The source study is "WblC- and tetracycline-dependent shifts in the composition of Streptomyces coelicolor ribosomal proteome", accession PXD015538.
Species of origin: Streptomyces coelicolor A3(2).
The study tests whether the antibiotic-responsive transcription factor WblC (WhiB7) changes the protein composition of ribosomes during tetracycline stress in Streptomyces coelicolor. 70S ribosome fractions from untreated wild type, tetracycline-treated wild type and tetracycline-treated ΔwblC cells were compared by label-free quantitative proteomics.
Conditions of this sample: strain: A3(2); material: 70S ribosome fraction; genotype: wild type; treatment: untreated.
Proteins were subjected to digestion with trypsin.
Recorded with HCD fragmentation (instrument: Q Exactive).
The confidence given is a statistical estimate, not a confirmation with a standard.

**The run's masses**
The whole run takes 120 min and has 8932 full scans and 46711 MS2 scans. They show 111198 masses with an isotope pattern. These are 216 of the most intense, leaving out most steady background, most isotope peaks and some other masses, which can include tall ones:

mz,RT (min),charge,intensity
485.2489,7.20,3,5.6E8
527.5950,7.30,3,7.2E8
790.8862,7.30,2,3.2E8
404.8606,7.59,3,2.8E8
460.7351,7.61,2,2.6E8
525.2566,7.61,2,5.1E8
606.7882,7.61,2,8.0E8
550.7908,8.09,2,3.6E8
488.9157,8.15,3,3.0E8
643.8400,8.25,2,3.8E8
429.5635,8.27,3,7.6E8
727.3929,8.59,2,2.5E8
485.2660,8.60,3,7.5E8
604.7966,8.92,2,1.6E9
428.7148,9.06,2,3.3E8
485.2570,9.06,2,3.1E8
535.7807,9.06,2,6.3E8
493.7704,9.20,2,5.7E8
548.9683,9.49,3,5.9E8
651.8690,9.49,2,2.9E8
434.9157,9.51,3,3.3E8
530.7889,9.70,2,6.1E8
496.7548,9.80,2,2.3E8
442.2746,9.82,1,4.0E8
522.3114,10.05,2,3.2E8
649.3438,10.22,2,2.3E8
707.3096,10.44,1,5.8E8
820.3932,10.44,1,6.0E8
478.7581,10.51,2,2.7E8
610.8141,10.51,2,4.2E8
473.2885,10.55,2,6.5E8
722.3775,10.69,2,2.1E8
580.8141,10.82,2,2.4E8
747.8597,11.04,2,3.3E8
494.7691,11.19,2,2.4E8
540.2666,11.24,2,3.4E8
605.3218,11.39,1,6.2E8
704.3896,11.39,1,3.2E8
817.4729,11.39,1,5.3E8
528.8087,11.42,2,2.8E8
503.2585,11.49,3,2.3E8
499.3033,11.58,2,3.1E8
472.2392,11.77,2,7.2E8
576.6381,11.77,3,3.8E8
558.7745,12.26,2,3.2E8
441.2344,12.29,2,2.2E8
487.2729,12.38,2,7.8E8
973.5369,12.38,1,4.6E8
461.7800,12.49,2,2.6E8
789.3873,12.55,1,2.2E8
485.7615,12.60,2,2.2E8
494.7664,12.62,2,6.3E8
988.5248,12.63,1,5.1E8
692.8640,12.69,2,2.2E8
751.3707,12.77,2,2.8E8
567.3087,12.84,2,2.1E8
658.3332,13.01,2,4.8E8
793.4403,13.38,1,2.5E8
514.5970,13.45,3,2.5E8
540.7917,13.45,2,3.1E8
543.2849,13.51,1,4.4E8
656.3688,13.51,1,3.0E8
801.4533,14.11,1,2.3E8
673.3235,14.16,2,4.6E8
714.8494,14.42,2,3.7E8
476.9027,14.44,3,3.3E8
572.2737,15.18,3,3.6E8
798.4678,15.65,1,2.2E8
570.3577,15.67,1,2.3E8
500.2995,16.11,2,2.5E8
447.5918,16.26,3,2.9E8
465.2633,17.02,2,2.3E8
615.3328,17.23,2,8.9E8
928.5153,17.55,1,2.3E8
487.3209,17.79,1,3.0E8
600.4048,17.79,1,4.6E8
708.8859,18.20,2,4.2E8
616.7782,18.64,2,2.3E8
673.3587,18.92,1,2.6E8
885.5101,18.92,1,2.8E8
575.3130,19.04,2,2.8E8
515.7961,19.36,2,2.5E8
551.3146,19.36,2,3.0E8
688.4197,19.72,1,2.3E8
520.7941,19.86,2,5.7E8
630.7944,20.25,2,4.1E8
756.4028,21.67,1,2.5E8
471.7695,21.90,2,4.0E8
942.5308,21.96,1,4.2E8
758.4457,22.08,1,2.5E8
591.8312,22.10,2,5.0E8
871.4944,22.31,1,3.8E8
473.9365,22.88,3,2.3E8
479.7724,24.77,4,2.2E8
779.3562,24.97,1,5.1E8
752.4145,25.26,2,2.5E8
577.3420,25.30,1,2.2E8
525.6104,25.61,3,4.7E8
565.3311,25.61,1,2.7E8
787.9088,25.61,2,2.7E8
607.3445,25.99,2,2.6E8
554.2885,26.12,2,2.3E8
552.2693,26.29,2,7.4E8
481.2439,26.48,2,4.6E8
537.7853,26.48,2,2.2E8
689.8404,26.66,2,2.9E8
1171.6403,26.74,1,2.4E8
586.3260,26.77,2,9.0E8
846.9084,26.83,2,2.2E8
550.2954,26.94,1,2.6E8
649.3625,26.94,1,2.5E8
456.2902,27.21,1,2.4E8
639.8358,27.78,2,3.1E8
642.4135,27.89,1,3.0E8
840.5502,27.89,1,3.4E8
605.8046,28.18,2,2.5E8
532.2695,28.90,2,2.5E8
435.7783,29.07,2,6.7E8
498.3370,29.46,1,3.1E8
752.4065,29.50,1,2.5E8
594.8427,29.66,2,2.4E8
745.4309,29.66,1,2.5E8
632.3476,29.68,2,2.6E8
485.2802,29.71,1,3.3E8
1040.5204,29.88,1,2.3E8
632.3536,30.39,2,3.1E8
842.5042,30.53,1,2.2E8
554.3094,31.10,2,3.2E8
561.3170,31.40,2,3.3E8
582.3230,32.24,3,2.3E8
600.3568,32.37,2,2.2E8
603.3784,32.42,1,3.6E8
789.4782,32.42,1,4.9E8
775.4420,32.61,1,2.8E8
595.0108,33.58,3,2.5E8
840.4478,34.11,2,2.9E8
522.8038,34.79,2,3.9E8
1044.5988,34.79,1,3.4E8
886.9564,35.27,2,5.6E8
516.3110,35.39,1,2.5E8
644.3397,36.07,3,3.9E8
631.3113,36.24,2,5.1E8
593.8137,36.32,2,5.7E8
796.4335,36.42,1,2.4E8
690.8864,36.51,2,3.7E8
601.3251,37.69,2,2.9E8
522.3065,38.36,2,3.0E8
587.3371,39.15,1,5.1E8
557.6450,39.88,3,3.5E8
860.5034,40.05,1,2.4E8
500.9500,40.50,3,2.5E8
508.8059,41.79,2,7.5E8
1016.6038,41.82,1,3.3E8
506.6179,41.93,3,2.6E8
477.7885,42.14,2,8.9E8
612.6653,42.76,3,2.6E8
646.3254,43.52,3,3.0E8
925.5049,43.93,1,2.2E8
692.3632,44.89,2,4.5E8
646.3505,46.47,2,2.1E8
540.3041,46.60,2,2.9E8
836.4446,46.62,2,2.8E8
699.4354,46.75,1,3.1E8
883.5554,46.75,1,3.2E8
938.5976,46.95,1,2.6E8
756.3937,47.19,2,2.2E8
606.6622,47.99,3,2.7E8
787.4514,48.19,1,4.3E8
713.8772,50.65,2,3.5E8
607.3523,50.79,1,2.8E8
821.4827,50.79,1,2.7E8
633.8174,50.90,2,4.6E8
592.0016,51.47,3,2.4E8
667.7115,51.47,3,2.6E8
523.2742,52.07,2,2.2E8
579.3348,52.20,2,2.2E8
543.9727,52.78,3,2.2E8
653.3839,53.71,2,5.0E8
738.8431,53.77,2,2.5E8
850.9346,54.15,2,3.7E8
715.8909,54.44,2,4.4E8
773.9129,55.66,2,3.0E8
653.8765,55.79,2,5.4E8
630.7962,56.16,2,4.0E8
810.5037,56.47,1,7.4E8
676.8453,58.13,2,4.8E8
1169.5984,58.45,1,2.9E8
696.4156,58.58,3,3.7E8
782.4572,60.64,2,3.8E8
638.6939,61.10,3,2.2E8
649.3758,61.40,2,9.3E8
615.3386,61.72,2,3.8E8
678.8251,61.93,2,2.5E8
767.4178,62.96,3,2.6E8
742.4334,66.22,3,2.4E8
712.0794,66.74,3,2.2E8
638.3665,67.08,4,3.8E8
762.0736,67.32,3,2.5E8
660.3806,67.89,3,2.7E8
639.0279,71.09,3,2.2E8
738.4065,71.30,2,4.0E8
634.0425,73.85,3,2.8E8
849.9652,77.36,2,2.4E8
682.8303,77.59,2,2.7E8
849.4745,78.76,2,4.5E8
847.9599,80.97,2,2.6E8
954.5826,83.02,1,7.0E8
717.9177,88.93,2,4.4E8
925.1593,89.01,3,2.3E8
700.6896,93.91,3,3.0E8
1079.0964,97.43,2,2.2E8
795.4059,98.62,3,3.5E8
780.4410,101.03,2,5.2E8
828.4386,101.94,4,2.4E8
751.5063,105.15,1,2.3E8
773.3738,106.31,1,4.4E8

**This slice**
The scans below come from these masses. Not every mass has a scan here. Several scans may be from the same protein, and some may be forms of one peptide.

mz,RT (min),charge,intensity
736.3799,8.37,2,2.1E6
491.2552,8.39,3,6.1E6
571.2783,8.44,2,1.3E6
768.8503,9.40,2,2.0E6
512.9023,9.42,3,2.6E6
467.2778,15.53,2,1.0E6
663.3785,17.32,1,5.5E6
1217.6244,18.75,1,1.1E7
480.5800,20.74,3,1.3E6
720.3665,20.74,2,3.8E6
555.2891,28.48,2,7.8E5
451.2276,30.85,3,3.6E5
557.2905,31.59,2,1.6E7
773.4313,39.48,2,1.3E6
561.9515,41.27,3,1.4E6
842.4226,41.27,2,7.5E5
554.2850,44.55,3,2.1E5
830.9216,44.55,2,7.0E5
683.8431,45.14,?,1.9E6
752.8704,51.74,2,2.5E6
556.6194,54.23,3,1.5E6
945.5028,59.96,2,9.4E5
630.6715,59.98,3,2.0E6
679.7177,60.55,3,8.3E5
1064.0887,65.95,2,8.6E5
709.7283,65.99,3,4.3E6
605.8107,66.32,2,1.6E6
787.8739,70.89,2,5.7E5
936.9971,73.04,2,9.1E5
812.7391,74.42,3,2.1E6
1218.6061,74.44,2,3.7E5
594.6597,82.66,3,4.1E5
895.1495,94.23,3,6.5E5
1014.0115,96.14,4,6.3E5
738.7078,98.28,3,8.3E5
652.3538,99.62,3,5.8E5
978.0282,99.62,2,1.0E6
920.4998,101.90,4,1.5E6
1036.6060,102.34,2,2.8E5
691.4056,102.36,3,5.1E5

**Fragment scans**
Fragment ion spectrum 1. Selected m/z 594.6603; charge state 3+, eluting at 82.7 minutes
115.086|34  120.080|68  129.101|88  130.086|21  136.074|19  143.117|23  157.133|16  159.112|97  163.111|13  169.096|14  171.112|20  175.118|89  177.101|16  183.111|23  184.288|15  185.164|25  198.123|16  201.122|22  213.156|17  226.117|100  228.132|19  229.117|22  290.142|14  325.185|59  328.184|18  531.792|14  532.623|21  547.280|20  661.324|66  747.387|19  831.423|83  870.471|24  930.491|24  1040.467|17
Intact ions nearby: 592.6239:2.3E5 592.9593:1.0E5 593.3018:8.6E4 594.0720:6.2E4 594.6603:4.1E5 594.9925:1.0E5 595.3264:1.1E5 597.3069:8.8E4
Possible identities:
1. SVPQVLDLVGLGGKEDR [good]
Source protein: Cell division ATP-binding protein FtsE (ftsE, Q9L1S6)
Fragment ions:
ion	m/z
a2	159.112
b2-H2O	169.096
y1	175.118
int GLG	228.132
y2	290.142
int VPQ	325.185
int VLD	328.184
y15+++	532.623
y4	547.280
y6	661.324
y8	831.423
y9	930.491

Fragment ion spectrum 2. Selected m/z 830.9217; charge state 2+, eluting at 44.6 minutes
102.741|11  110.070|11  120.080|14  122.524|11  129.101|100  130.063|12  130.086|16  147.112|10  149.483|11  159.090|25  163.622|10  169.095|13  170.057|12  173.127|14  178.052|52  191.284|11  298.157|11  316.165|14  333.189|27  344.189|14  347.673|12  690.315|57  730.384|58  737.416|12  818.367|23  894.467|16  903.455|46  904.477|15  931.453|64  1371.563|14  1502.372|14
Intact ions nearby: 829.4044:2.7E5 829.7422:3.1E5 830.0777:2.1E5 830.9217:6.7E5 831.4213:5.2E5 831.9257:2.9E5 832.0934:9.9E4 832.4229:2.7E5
Possible identities:
1. RAFEADQIPATQWK [good]
Source protein: RNA polymerase principal sigma factor HrdB (hrdB, P18183)
Fragment ions:
ion	m/z
immonium F	120.080
y1-H2O	129.101
y1-NH3	130.086
y1	147.112
immonium W	159.090
int PA	169.095
y2-NH3	316.165
y2	333.189
b6	690.315
y6	730.384
b7	818.367
a8	903.455
b8	931.453

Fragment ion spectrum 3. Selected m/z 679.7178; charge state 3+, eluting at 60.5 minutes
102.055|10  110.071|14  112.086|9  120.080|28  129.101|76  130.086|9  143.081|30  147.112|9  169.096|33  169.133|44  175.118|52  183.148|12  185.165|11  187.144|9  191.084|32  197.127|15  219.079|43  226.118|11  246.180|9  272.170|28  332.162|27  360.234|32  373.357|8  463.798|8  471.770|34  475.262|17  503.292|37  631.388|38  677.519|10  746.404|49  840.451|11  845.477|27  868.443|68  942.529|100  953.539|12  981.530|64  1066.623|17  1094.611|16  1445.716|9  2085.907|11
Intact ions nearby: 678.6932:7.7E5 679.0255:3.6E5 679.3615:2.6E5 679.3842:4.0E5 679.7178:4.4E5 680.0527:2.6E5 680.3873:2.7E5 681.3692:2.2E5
Possible identities:
1. EAARPLTELLPVDKATVGR isolated at M+1 [good]
Source protein: SURF1-like protein (SCO3611, Q9XAJ1)
Fragment ions:
ion	m/z
a1	102.055
immonium R-NH3	112.086
int AA	143.081
int PV-CO	169.133
y1	175.118
int PV	197.127
y9++	471.770
y5	503.292
y6	631.388
y7	746.404
a8	840.451
y8	845.477
b8	868.443
y9	942.529
a9	953.539
b9	981.530
a10	1066.623
b10	1094.611

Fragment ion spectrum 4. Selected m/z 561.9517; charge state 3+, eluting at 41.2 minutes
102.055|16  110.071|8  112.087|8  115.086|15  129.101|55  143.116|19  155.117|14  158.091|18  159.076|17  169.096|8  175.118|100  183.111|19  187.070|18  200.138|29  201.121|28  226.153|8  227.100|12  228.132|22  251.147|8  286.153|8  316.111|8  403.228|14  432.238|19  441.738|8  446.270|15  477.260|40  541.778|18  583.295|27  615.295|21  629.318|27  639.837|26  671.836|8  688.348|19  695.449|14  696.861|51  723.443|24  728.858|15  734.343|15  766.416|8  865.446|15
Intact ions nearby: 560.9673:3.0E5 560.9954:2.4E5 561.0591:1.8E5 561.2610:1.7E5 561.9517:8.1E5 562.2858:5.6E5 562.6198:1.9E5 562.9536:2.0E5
Possible identities:
1. GGINLM(ox)EAPRPELDR [firm]
Source protein: tRNA/rRNA methyltransferase (SCO4236, Q9L0Q5)
Fragment ions:
ion	m/z
immonium E	102.055
immonium R-NH3	112.087
y1-NH3	158.091
int AP	169.096
y1	175.118
a3	200.138
int PE	227.100
b3	228.132
y3	403.228
y7++	441.738
y8++	477.260
y9++	541.778
y10-CH4SO++	583.295
y10++	615.295
y5	629.318
y11-CH4SO++	639.837
y11++	671.836
y12-CH4SO++	696.861
y12++	728.858
y7-NH3	865.446

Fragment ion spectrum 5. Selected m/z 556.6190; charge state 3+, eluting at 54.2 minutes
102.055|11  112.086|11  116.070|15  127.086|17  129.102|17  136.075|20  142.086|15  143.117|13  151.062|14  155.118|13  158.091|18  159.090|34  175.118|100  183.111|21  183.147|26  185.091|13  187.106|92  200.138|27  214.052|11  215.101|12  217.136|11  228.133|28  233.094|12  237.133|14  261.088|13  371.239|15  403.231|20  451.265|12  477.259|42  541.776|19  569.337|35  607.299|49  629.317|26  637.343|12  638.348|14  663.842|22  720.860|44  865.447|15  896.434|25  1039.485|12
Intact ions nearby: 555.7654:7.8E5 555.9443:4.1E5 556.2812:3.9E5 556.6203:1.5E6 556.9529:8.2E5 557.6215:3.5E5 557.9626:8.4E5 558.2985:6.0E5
Relative to scan 4, the neutral mass is about 16.00 Da lighter. The peaks in common include scan 4's b3, y1, y3, y5, y8++ and y9++. Shifted by that mass, divided by the ion's charge: scan 4's y10++ to 607.299, y11++ to 663.842, y12++ to 720.860.
Possible identities:
1. GGINLMEAPRPELDR [firm]
Source protein: tRNA/rRNA methyltransferase (SCO4236, Q9L0Q5)
Fragment ions:
ion	m/z
immonium E	102.055
immonium R-NH3	112.086
y1-NH3	158.091
y1	175.118
a3	200.138
b3	228.133
int ME-CO	233.094
int ME	261.088
y3	403.231
y8++	477.259
y9++	541.776
y10++	607.299
y5	629.317
y11++	663.842
y12++	720.860
y7-NH3	865.447

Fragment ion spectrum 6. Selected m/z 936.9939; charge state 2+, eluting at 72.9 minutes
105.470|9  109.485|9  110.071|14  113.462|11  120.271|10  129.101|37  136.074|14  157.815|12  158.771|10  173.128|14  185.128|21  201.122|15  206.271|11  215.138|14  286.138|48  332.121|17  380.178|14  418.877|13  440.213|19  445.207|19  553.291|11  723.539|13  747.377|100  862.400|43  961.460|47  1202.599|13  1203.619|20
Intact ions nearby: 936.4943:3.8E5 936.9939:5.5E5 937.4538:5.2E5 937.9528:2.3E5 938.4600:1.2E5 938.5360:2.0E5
Possible identities:
1. LGDIATVQLVDGPVSMTR isolated at M+1 [good]
Fragment ions:
ion	m/z
int TV-CO	173.128
int IA	185.128
int TV	201.122
b3	286.138
b6-H2O	553.291
y7	747.377
y8	862.400
y9	961.460
y11	1202.599

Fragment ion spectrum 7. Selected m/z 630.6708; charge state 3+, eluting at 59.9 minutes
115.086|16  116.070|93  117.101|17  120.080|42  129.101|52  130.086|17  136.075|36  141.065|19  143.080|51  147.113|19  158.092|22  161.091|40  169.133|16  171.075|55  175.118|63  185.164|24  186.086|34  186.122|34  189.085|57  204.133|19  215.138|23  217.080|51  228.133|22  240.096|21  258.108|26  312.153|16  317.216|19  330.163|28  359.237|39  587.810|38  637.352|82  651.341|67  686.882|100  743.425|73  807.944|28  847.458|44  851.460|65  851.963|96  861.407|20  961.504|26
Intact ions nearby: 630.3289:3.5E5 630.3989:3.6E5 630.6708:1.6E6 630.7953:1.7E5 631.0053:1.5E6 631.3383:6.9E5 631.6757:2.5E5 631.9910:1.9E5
Possible identities:
1. STSELVVGRNPVYEALR [firm]
Source protein: tRNA/rRNA methyltransferase (SCO4236, Q9L0Q5)
Fragment ions:
ion	m/z
immonium Y	136.075
y1-NH3	158.092
a2	161.091
b2-H2O	171.075
y1	175.118
b2	189.085
int SE	217.080
b3-H2O	258.108
int SEL-H2O	312.153
int SEL	330.163
y3	359.237
y10++	587.810
y11++	637.352
y5	651.341
y12++	686.882
y13++	743.425
y14++	807.944
y7	847.458
y15++	851.460
y15++ isotope	851.963
y8	961.504

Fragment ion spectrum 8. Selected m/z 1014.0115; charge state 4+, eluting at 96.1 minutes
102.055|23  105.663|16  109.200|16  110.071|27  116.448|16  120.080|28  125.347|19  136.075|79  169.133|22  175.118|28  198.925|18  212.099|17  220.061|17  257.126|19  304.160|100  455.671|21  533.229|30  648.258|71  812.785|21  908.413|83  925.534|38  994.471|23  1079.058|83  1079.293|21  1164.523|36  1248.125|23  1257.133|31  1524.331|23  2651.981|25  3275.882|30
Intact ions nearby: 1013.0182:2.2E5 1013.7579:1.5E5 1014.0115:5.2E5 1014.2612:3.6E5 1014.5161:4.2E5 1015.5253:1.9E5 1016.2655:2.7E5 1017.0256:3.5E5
Possible identities:
1. STSELVVGRNPVYEALREGVPASTLYVQQFIDNDER isolated at M+1 [tentative]
Source protein: tRNA/rRNA methyltransferase (SCO4236, Q9L0Q5), if the peptide is right
Fragment ions:
ion	m/z
immonium E	102.055
immonium F	120.080
immonium Y	136.075
y1	175.118
int QQ	257.126
y2	304.160
y4	533.229
y5	648.258
y7	908.413
b20++	1079.058
y9	1164.523
b24-H2O++	1248.125
b24++	1257.133

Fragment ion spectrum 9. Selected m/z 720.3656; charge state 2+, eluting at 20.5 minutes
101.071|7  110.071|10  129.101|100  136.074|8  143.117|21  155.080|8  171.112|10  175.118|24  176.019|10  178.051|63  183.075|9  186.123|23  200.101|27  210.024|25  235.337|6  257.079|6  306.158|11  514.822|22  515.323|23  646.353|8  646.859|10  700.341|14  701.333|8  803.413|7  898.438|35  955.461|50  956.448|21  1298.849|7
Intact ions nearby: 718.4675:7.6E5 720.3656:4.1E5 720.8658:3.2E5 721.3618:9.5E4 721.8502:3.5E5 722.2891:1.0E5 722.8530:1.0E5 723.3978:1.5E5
Possible identities:
1. GLEGKGPTPPAEMR [good]
Source protein: tRNA/rRNA methyltransferase (SCO4236, Q9L0Q5)
Fragment ions:
ion	m/z
a2	143.117
b2	171.112
y1	175.118
y2	306.158
y6	700.341
y8	898.438
y9	955.461

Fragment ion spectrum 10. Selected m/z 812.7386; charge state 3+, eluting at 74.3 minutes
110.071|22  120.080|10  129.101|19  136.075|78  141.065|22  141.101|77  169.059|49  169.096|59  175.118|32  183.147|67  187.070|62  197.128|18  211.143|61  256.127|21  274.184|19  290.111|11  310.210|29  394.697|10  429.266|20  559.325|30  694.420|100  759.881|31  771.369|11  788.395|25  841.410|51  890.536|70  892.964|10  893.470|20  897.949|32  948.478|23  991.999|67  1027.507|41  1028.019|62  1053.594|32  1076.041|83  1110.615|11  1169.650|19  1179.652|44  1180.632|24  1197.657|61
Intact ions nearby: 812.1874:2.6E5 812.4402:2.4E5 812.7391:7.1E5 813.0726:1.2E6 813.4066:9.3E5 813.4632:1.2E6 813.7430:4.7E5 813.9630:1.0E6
Possible identities:
1. EGVPASTLYVQQFIDNDERVR [firm]
Source protein: tRNA/rRNA methyltransferase (SCO4236, Q9L0Q5)
Fragment ions:
ion	m/z
immonium F	120.080
immonium Y	136.075
int PA-CO	141.101
b2-H2O	169.059
int PA	169.096
y1	175.118
b2	187.070
int VP	197.128
int PAS	256.127
y2	274.184
y6++	394.697
y4	559.325
y12++	759.881
y6-NH3	771.369
y6	788.395
y13++	841.410
y14++	897.949
y15++	948.478
y16++	991.999
y17++	1027.507
y18++	1076.041

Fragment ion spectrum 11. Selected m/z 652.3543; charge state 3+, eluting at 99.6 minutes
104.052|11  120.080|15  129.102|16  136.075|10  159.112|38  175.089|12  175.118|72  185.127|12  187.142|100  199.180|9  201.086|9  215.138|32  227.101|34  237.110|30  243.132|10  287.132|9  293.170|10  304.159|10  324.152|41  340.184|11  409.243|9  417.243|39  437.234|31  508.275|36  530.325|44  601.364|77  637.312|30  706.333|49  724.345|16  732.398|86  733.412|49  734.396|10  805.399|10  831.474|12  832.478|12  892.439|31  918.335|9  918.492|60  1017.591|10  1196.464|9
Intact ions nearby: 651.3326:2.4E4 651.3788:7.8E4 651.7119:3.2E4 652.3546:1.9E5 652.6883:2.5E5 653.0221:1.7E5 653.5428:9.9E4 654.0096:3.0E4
Possible identities:
1. TLPPEIAESVSVMALIER [firm]
Source protein: RNA polymerase principal sigma factor HrdB (hrdB, P18183)
Fragment ions:
ion	m/z
immonium M	104.052
y1	175.118
int IA	185.127
a2	187.142
int AE	201.086
b2	215.138
int PE	227.101
int EI	243.132
y2-NH3	287.132
y2	304.159
int PPE	324.152
int PEI	340.184
b4	409.243
y3	417.243
int LPPE	437.234
int PPEIA	508.275
y4	530.325
y5	601.364
int PPEIAE	637.312
y6	732.398
y7	831.474
y7 isotope	832.478
y8	918.492

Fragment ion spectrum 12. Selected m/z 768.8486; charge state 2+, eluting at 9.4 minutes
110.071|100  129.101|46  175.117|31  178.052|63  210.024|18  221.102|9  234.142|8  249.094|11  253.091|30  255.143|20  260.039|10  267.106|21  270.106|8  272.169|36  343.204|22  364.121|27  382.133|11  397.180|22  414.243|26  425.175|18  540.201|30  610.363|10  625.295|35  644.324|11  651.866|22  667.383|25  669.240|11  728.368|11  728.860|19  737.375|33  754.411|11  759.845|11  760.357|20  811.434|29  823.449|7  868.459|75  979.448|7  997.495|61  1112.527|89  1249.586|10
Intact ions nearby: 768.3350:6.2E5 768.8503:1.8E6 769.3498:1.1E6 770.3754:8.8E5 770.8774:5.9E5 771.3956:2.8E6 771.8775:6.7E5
Possible identities:
1. ASEHDEGGSGPVAAPR [firm]
Source protein: RNA-binding S4 domain-containing protein (SCO1991, Q9S2L2)
Fragment ions:
ion	m/z
immonium H	110.071
y1	175.117
int EH-H2O	249.094
int HD	253.091
y2-NH3	255.143
int EH	267.106
b3-H2O	270.106
y2	272.169
y3	343.204
int EHD-H2O	364.121
int EHD	382.133
a4	397.180
y4	414.243
b4	425.175
b5	540.201
y6	610.363
y13++	625.295
y7	667.383
b6	669.240
y8	754.411
parent-H2O++	759.845
y9	811.434
y10	868.459
y11	997.495
y12	1112.527
y13	1249.586

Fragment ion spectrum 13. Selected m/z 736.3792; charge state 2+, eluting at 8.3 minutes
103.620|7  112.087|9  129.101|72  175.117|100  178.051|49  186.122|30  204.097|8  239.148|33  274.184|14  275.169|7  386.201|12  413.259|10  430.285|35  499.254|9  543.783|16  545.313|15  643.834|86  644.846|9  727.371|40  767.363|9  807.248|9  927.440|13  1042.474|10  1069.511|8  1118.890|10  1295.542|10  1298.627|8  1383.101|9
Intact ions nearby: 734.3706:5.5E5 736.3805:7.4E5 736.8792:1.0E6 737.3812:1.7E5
Possible identities:
1. GKAEGQIAGDDVRR [good]
Source protein: RNA polymerase principal sigma factor HrdB (hrdB, P18183)
Fragment ions:
ion	m/z
immonium R-NH3	112.087
y1	175.117
b2	186.122
b3-H2O	239.148
b4	386.201
y3-NH3	413.259
y3	430.285
y10++	543.783
y4	545.313
parent-H2O++	727.371
b10	927.440
b11	1042.474

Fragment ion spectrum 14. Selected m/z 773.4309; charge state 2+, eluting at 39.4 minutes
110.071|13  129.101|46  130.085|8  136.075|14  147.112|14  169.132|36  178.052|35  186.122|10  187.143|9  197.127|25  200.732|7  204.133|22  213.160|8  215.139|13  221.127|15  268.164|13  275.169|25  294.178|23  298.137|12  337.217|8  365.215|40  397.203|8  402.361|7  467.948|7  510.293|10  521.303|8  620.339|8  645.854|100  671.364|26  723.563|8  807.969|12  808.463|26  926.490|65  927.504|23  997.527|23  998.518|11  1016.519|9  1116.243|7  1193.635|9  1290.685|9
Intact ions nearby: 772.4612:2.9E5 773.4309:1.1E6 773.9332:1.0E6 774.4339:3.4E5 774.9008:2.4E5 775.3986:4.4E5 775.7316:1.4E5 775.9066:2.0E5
Possible identities:
1. VGVPPVAPGTPAEVAGK [firm]
Source protein: Tetracenomycin C efflux protein (tcmA, Q8CJZ8)
Fragment ions:
ion	m/z
a2	129.101
y1-NH3	130.085
y1	147.112
int VP-CO	169.132
y2-H2O	186.122
int VP	197.127
y2	204.133
int PVA	268.164
y3	275.169
int VPP	294.178
int PAE	298.137
int PPVA	365.215
int PAEV	397.203
y14++	645.854
y7	671.364
y10	926.490
y11	997.527
y13	1193.635
y14	1290.685

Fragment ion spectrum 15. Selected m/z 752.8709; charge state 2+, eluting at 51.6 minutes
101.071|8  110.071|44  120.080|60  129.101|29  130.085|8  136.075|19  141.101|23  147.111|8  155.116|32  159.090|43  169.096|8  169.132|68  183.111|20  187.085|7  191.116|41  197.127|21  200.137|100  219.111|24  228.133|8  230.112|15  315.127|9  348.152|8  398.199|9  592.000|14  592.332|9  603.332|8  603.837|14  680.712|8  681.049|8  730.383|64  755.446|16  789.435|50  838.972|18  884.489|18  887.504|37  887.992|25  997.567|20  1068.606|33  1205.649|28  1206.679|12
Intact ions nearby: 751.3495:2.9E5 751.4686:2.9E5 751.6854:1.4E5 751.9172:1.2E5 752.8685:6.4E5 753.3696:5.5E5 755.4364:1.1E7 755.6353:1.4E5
Possible identities:
1. AFEADQIPATQWK [good]
Source protein: RNA polymerase principal sigma factor HrdB (hrdB, P18183)
Fragment ions:
ion	m/z
immonium Q	101.071
immonium F	120.080
y1-H2O	129.101
y1-NH3	130.085
y1	147.111
immonium W	159.090
a2	191.116
b2	219.111
int ADQ	315.127
b3	348.152
y6	730.383

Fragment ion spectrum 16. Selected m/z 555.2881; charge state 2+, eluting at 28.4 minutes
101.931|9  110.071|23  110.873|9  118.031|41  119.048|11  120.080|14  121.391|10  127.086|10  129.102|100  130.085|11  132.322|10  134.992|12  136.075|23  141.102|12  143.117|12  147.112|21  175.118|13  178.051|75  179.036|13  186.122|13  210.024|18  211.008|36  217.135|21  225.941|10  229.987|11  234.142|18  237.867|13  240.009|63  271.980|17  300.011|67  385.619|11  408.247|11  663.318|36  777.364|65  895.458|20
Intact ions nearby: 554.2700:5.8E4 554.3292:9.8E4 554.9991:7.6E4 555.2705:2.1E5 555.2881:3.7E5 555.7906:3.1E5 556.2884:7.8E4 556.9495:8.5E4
Possible identities:
1. MIRFDNVSK [fair]
Source protein: Cell division ATP-binding protein FtsE (ftsE, Q9L1S6), if the peptide is right
Fragment ions:
ion	m/z
immonium F	120.080
y1-H2O	129.102
y1-NH3	130.085
y1	147.112
a2	217.135
y2	234.142
b5	663.318
b6	777.364

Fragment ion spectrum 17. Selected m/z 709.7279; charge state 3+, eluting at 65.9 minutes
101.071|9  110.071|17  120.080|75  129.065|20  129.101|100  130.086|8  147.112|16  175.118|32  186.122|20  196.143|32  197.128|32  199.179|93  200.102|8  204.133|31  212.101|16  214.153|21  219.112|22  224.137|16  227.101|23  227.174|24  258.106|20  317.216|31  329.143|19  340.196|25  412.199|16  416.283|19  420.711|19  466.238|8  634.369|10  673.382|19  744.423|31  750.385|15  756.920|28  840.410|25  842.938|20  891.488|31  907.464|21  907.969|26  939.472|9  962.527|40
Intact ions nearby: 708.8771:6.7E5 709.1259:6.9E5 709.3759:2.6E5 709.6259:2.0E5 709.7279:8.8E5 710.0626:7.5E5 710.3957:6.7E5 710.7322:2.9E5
Possible identities:
1. LLPNKTVGENVAFAQEVIGK [good]
Source protein: Cell division ATP-binding protein FtsE (ftsE, Q9L1S6)
Fragment ions:
ion	m/z
immonium Q	101.071
immonium F	120.080
y1-H2O	129.101
y1-NH3	130.086
y1	147.112
y2-H2O	186.122
a2	199.179
int AQ	200.102
y2	204.133
int PN	212.101
int AF	219.112
b2	227.174
int QE	258.106
y3	317.216
int AQE	329.143
int PNK	340.196
y4	416.283
y6	673.382
y7	744.423
y8	891.488
y9	962.527

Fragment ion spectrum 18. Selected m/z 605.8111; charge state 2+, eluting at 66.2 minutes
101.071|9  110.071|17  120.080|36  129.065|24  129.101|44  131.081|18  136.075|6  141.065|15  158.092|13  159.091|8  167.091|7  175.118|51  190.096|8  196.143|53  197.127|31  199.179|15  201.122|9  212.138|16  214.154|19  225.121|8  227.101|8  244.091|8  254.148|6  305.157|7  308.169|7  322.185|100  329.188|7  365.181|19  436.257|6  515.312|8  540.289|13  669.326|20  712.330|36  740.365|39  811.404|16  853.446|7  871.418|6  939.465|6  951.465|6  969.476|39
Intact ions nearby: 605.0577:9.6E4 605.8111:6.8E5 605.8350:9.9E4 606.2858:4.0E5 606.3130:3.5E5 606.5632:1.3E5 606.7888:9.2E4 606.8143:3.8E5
Possible identities:
1. QLGTVFQDFR [firm]
Source protein: Cell division ATP-binding protein FtsE (ftsE, Q9L1S6)
Fragment ions:
ion	m/z
a1	101.071
immonium F	120.080
y1-NH3	158.092
y1	175.118
int TV	201.122
a2	214.154
b2-NH3	225.121
int QD	244.091
y2-NH3	305.157
y2	322.185
y5	712.330
y6	811.404
b8-H2O	871.418
y8-H2O	951.465
y8	969.476

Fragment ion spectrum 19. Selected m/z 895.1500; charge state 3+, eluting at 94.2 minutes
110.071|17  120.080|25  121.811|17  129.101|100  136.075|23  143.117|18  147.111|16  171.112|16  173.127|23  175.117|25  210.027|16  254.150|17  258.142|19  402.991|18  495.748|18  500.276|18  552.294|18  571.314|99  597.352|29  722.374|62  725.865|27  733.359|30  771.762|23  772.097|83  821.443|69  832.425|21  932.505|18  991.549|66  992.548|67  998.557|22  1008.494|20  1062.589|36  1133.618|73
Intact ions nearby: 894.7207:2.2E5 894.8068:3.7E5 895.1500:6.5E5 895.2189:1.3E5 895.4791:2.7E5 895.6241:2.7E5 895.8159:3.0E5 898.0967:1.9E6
Possible identities:
1. VRIPMPGGAESLNAGVAAGIVLYEAAR isolated at M+1 [good]
Source protein: tRNA/rRNA methyltransferase (SCO4236, Q9L0Q5)
Fragment ions:
ion	m/z
b2-NH3++	120.080
immonium Y	136.075
y1	175.117
b5	597.352
y6	722.374
b15++	725.865
y7	821.443
y9	991.549
y9 isotope	992.548
y10	1062.589
y11	1133.618

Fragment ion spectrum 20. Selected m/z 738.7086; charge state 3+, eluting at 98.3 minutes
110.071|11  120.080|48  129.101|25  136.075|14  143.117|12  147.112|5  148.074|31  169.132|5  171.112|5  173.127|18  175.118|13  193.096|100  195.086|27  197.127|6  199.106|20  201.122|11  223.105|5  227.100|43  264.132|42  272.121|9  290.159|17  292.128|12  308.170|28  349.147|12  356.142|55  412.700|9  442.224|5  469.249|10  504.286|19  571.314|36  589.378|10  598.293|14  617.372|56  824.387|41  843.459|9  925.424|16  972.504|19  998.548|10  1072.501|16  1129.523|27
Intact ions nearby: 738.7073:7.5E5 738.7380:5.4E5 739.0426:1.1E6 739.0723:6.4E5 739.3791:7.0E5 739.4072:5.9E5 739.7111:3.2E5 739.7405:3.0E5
Possible identities:
1. HGLPVLPEEIGFTPEEFFR [firm]
Source protein: Glycerol dehydrogenase (SCO6754, Q9X7U9)
Fragment ions:
ion	m/z
immonium H	110.071
immonium F	120.080
int GL-CO	143.117
int PV-CO	169.132
int GL	171.112
y1	175.118
b2	195.086
int PV	197.127
int TP	199.106
int PE	227.100
b3-H2O	290.159
b3	308.170
int PEE	356.142
y6++	412.700
y3	469.249
b5	504.286
a6	589.378
y4	598.293
b6	617.372
y6	824.387
b8	843.459
y7	925.424
b9	972.504
y8	1072.501
y9	1129.523

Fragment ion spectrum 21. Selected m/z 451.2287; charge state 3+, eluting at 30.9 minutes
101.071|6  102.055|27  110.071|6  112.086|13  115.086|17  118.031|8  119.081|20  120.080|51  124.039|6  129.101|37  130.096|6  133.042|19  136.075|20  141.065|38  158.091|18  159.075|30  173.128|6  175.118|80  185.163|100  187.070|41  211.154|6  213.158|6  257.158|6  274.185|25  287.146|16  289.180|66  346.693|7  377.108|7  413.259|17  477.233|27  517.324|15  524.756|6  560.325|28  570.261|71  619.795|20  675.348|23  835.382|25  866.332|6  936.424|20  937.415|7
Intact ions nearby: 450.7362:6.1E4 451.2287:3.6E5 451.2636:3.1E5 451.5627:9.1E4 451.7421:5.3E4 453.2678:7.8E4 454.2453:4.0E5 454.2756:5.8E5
Possible identities:
1. LVGETC(cam)DFRVR [firm]
Source protein: tRNA/rRNA methyltransferase (SCO4236, Q9L0Q5)
Fragment ions:
ion	m/z
immonium E	102.055
immonium R-NH3	112.086
immonium F	120.080
immonium C(cam)	133.042
y1-NH3	158.091
int GE-CO	159.075
y1	175.118
a2	185.163
int GE	187.070
b2	213.158
y2-NH3	257.158
y2	274.185
y4++	289.180
y5++	346.693
int TC(cam)D	377.108
y3-NH3	413.259
y7++	477.233
y4-NH3	560.325
y9++	570.261
y10++	619.795
y5-NH3	675.348
y6-NH3	835.382
y7-NH3	936.424

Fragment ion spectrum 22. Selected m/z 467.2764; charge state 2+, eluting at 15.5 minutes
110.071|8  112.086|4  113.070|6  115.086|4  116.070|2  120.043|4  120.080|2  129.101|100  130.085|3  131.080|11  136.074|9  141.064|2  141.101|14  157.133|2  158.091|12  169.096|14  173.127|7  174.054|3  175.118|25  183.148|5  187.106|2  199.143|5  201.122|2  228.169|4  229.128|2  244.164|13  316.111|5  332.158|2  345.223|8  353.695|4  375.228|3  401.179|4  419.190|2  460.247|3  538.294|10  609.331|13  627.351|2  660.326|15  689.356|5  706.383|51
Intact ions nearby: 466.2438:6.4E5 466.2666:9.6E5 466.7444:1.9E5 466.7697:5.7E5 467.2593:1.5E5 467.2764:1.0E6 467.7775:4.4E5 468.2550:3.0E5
Possible identities:
1. VKPAYSLR [firm]
Source protein: RNA-binding S4 domain-containing protein (SCO1991, Q9S2L2)
Fragment ions:
ion	m/z
immonium R-NH3	112.086
immonium Y	136.074
y1-NH3	158.091
y1	175.118
b2	228.169
int PAY	332.158
y6++	353.695
y3	375.228
int PAYS	419.190
y4	538.294
y5	609.331
y6-NH3	689.356
y6	706.383

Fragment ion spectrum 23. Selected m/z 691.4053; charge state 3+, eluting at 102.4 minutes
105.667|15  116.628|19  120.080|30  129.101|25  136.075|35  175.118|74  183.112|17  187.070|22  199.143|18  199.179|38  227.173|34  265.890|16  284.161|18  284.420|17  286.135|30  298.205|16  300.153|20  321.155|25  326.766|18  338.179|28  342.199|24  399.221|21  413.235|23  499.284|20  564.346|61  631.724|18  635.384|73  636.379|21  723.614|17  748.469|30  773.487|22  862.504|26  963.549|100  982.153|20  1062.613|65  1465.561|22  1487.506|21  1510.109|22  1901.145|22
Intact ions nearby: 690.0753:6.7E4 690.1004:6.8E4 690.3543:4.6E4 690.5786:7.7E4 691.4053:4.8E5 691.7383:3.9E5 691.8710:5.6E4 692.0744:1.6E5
Possible identities:
1. LLDAVVTGAAVVTNLAILYR [firm]
Source protein: Membrane protein (SCO5500, Q9Z579)
Fragment ions:
ion	m/z
immonium Y	136.075
y1	175.118
int DA	187.070
int VV	199.143
a2	199.179
b2	227.173
int DAV	286.135
int LDA	300.153
y2-NH3	321.155
y2	338.179
b3	342.199
int LDAV	399.221
b4	413.235
y4	564.346
y5	635.384
y6	748.469
y7	862.504
y8	963.549
y9	1062.613

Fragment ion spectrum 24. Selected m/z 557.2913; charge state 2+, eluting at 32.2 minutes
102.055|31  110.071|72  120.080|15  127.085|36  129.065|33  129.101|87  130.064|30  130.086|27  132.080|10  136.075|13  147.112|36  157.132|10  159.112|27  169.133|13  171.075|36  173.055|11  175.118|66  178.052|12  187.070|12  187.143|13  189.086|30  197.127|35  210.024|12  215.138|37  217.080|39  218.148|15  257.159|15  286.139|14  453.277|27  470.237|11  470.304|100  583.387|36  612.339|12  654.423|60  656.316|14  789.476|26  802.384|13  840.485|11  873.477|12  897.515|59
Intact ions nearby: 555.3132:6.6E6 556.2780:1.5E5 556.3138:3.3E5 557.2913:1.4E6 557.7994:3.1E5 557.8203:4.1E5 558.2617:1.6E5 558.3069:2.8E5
Possible identities:
1. TDGGEALPVVR [good]
Source protein: SURF1-like protein (SCO3611, Q9XAJ1)
Fragment ions:
ion	m/z
immonium E	102.055
y1	175.118
a2	189.086
b2	217.080
y2-NH3	257.159
y4-NH3	453.277
y4	470.304
y5	583.387
y6	654.423
y8	840.485
y9	897.515

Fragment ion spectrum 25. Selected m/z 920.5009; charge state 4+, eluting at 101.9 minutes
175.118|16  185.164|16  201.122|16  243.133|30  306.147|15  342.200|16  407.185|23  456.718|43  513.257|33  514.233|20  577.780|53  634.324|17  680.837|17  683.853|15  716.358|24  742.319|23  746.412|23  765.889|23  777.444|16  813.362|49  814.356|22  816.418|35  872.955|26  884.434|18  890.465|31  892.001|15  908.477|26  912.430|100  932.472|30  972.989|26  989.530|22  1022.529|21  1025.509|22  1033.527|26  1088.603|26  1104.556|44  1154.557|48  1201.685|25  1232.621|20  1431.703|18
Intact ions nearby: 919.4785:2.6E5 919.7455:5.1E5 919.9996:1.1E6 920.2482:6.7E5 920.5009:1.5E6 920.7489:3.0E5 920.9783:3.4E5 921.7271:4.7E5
Possible identities:
1. AGITVVGLAADGEAELGDLAALDGPVVIVVGSEGKGLSR isolated at M+3 [tentative]
Source protein: tRNA/rRNA methyltransferase (SCO4236, Q9L0Q5), if the peptide is right
Fragment ions:
ion	m/z
y1	175.118
y7	746.412
y16++	777.444
y8-NH3	816.418
y9	890.465
y10	989.530
y11	1088.603
y12	1201.685

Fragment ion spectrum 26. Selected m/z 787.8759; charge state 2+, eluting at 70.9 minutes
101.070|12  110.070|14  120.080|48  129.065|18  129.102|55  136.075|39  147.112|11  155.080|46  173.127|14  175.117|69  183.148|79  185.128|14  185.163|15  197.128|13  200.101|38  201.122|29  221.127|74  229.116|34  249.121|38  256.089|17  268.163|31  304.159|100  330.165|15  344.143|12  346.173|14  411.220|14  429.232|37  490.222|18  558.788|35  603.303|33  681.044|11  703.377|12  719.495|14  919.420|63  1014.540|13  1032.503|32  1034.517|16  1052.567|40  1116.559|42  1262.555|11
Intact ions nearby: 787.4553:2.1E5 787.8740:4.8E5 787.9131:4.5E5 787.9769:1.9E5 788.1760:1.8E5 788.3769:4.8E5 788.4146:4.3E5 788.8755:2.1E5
Possible identities:
1. AGALDDLGC(cam)VLADER [firm]
Source protein: Glycerol dehydrogenase (SCO6754, Q9X7U9)
Fragment ions:
ion	m/z
a2	101.070
b2	129.065
y1	175.117
b3	200.101
y2	304.159
int LDD	344.143
y4	490.222
y5	603.303
y8	919.420
y9	1032.503
y11	1262.555

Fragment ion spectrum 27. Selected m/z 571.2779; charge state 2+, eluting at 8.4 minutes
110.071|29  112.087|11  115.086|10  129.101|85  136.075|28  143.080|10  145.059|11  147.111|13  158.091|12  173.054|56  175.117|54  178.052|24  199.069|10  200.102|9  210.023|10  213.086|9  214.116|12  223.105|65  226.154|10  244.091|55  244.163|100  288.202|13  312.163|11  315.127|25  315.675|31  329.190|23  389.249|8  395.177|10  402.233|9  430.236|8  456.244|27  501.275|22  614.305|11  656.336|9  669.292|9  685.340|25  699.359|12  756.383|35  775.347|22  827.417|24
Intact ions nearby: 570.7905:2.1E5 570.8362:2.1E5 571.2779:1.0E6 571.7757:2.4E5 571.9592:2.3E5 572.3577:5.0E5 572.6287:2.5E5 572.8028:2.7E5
Possible identities:
1. DGAAAAAGTPDPK [good]
Source protein: RNA-binding S4 domain-containing protein (SCO1991, Q9S2L2)
Fragment ions:
ion	m/z
int AA-CO	115.086
y1-H2O	129.101
int AA	143.080
a2	145.059
y1	147.111
b2	173.054
int GAA	200.102
int PD	213.086
int AAA	214.116
y2-H2O	226.154
b3	244.091
y2	244.163
b4	315.127
y4	456.244
y6	614.305
y7	685.340
y8	756.383
y9	827.417

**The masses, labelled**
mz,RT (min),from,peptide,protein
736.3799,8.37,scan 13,GKAEGQIAGDDVRR,hrdB
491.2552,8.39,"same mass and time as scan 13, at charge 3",GKAEGQIAGDDVRR,hrdB
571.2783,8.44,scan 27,DGAAAAAGTPDPK,RNA-binding S4 domain-containing protein (Q9S2L2)
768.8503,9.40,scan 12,ASEHDEGGSGPVAAPR,RNA-binding S4 domain-containing protein (Q9S2L2)
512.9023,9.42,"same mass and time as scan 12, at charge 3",ASEHDEGGSGPVAAPR,RNA-binding S4 domain-containing protein (Q9S2L2)
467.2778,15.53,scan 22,VKPAYSLR,RNA-binding S4 domain-containing protein (Q9S2L2)
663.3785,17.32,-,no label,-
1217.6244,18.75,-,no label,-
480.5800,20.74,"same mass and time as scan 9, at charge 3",GLEGKGPTPPAEMR,tRNA/rRNA methyltransferase (Q9L0Q5)
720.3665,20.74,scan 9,GLEGKGPTPPAEMR,tRNA/rRNA methyltransferase (Q9L0Q5)
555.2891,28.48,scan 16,MIRFDNVSK (uncertain),"ftsE, if the peptide is right"
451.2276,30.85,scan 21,LVGETC(cam)DFRVR,tRNA/rRNA methyltransferase (Q9L0Q5)
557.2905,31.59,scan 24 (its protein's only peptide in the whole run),TDGGEALPVVR,SURF1-like protein (Q9XAJ1) (rests on one peptide)
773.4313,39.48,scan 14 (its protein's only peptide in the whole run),VGVPPVAPGTPAEVAGK,tcmA (rests on one peptide)
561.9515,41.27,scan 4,GGINLM(ox)EAPRPELDR,tRNA/rRNA methyltransferase (Q9L0Q5)
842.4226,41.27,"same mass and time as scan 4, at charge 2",GGINLM(ox)EAPRPELDR,tRNA/rRNA methyltransferase (Q9L0Q5)
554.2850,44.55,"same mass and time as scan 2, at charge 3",RAFEADQIPATQWK,hrdB
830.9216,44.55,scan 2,RAFEADQIPATQWK,hrdB
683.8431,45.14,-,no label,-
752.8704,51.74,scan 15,AFEADQIPATQWK,hrdB
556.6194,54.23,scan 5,GGINLMEAPRPELDR,tRNA/rRNA methyltransferase (Q9L0Q5)
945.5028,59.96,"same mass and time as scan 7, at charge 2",STSELVVGRNPVYEALR,tRNA/rRNA methyltransferase (Q9L0Q5)
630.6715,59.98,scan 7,STSELVVGRNPVYEALR,tRNA/rRNA methyltransferase (Q9L0Q5)
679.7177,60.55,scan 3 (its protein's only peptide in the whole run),EAARPLTELLPVDKATVGR isolated at M+1,SURF1-like protein (Q9XAJ1) (rests on one peptide)
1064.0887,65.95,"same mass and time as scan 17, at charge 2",LLPNKTVGENVAFAQEVIGK,ftsE
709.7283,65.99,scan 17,LLPNKTVGENVAFAQEVIGK,ftsE
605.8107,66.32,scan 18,QLGTVFQDFR,ftsE
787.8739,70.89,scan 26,AGALDDLGC(cam)VLADER,Glycerol dehydrogenase (Q9X7U9)
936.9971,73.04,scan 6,LGDIATVQLVDGPVSMTR isolated at M+1,-
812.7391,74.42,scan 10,EGVPASTLYVQQFIDNDERVR,tRNA/rRNA methyltransferase (Q9L0Q5)
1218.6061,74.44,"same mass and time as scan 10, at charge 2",EGVPASTLYVQQFIDNDERVR,tRNA/rRNA methyltransferase (Q9L0Q5)
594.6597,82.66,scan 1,SVPQVLDLVGLGGKEDR,ftsE
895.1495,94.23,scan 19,VRIPMPGGAESLNAGVAAGIVLYEAAR isolated at M+1,tRNA/rRNA methyltransferase (Q9L0Q5)
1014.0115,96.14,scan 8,STSELVVGRNPVYEALREGVPASTLYVQQFIDNDER isolated at M+1 (uncertain),"tRNA/rRNA methyltransferase (Q9L0Q5), if the peptide is right"
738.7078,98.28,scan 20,HGLPVLPEEIGFTPEEFFR,Glycerol dehydrogenase (Q9X7U9)
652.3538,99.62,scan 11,TLPPEIAESVSVMALIER,hrdB
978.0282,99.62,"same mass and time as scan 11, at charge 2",TLPPEIAESVSVMALIER,hrdB
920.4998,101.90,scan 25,AGITVVGLAADGEAELGDLAALDGPVVIVVGSEGKGLSR isolated at M+3 (uncertain),"tRNA/rRNA methyltransferase (Q9L0Q5), if the peptide is right"
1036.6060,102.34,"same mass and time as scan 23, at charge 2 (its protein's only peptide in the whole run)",LLDAVVTGAAVVTNLAILYR,Membrane protein (Q9Z579) (rests on one peptide)
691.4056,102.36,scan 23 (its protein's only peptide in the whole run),LLDAVVTGAAVVTNLAILYR,Membrane protein (Q9Z579) (rests on one peptide)

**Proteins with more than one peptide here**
- Scans 1, 17 and 18: 3 peptides of Cell division ATP-binding protein FtsE (ftsE, Q9L1S6). These scans cover residues 81-110 and 118-134 of its 229 residues. Scan 16 may belong here too.
- Scans 2, 11, 13 and 15: 4 peptides of RNA polymerase principal sigma factor HrdB (hrdB, P18183). These scans cover residues 8-52 of its 511 residues.
- Scans 3 and 24: 2 peptides of SURF1-like protein (SCO3611, Q9XAJ1). These scans cover residues 58-76 and 109-119 of its 278 residues.
- Scans 4, 5, 7, 9, 10, 19 and 21: 6 peptides of tRNA/rRNA methyltransferase (SCO4236, Q9L0Q5). These scans cover residues 25-38, 68-105, 115-129 and 276-311 of its 314 residues. Scans 8 and 25 may belong here too.
- Scans 12, 22 and 27: 3 peptides of RNA-binding S4 domain-containing protein (SCO1991, Q9S2L2). These scans cover residues 2-30 and 90-97 of its 186 residues.
- Scans 20 and 26: 2 peptides of Glycerol dehydrogenase (SCO6754, Q9X7U9). These scans cover residues 5-19 and 283-301 of its 340 residues.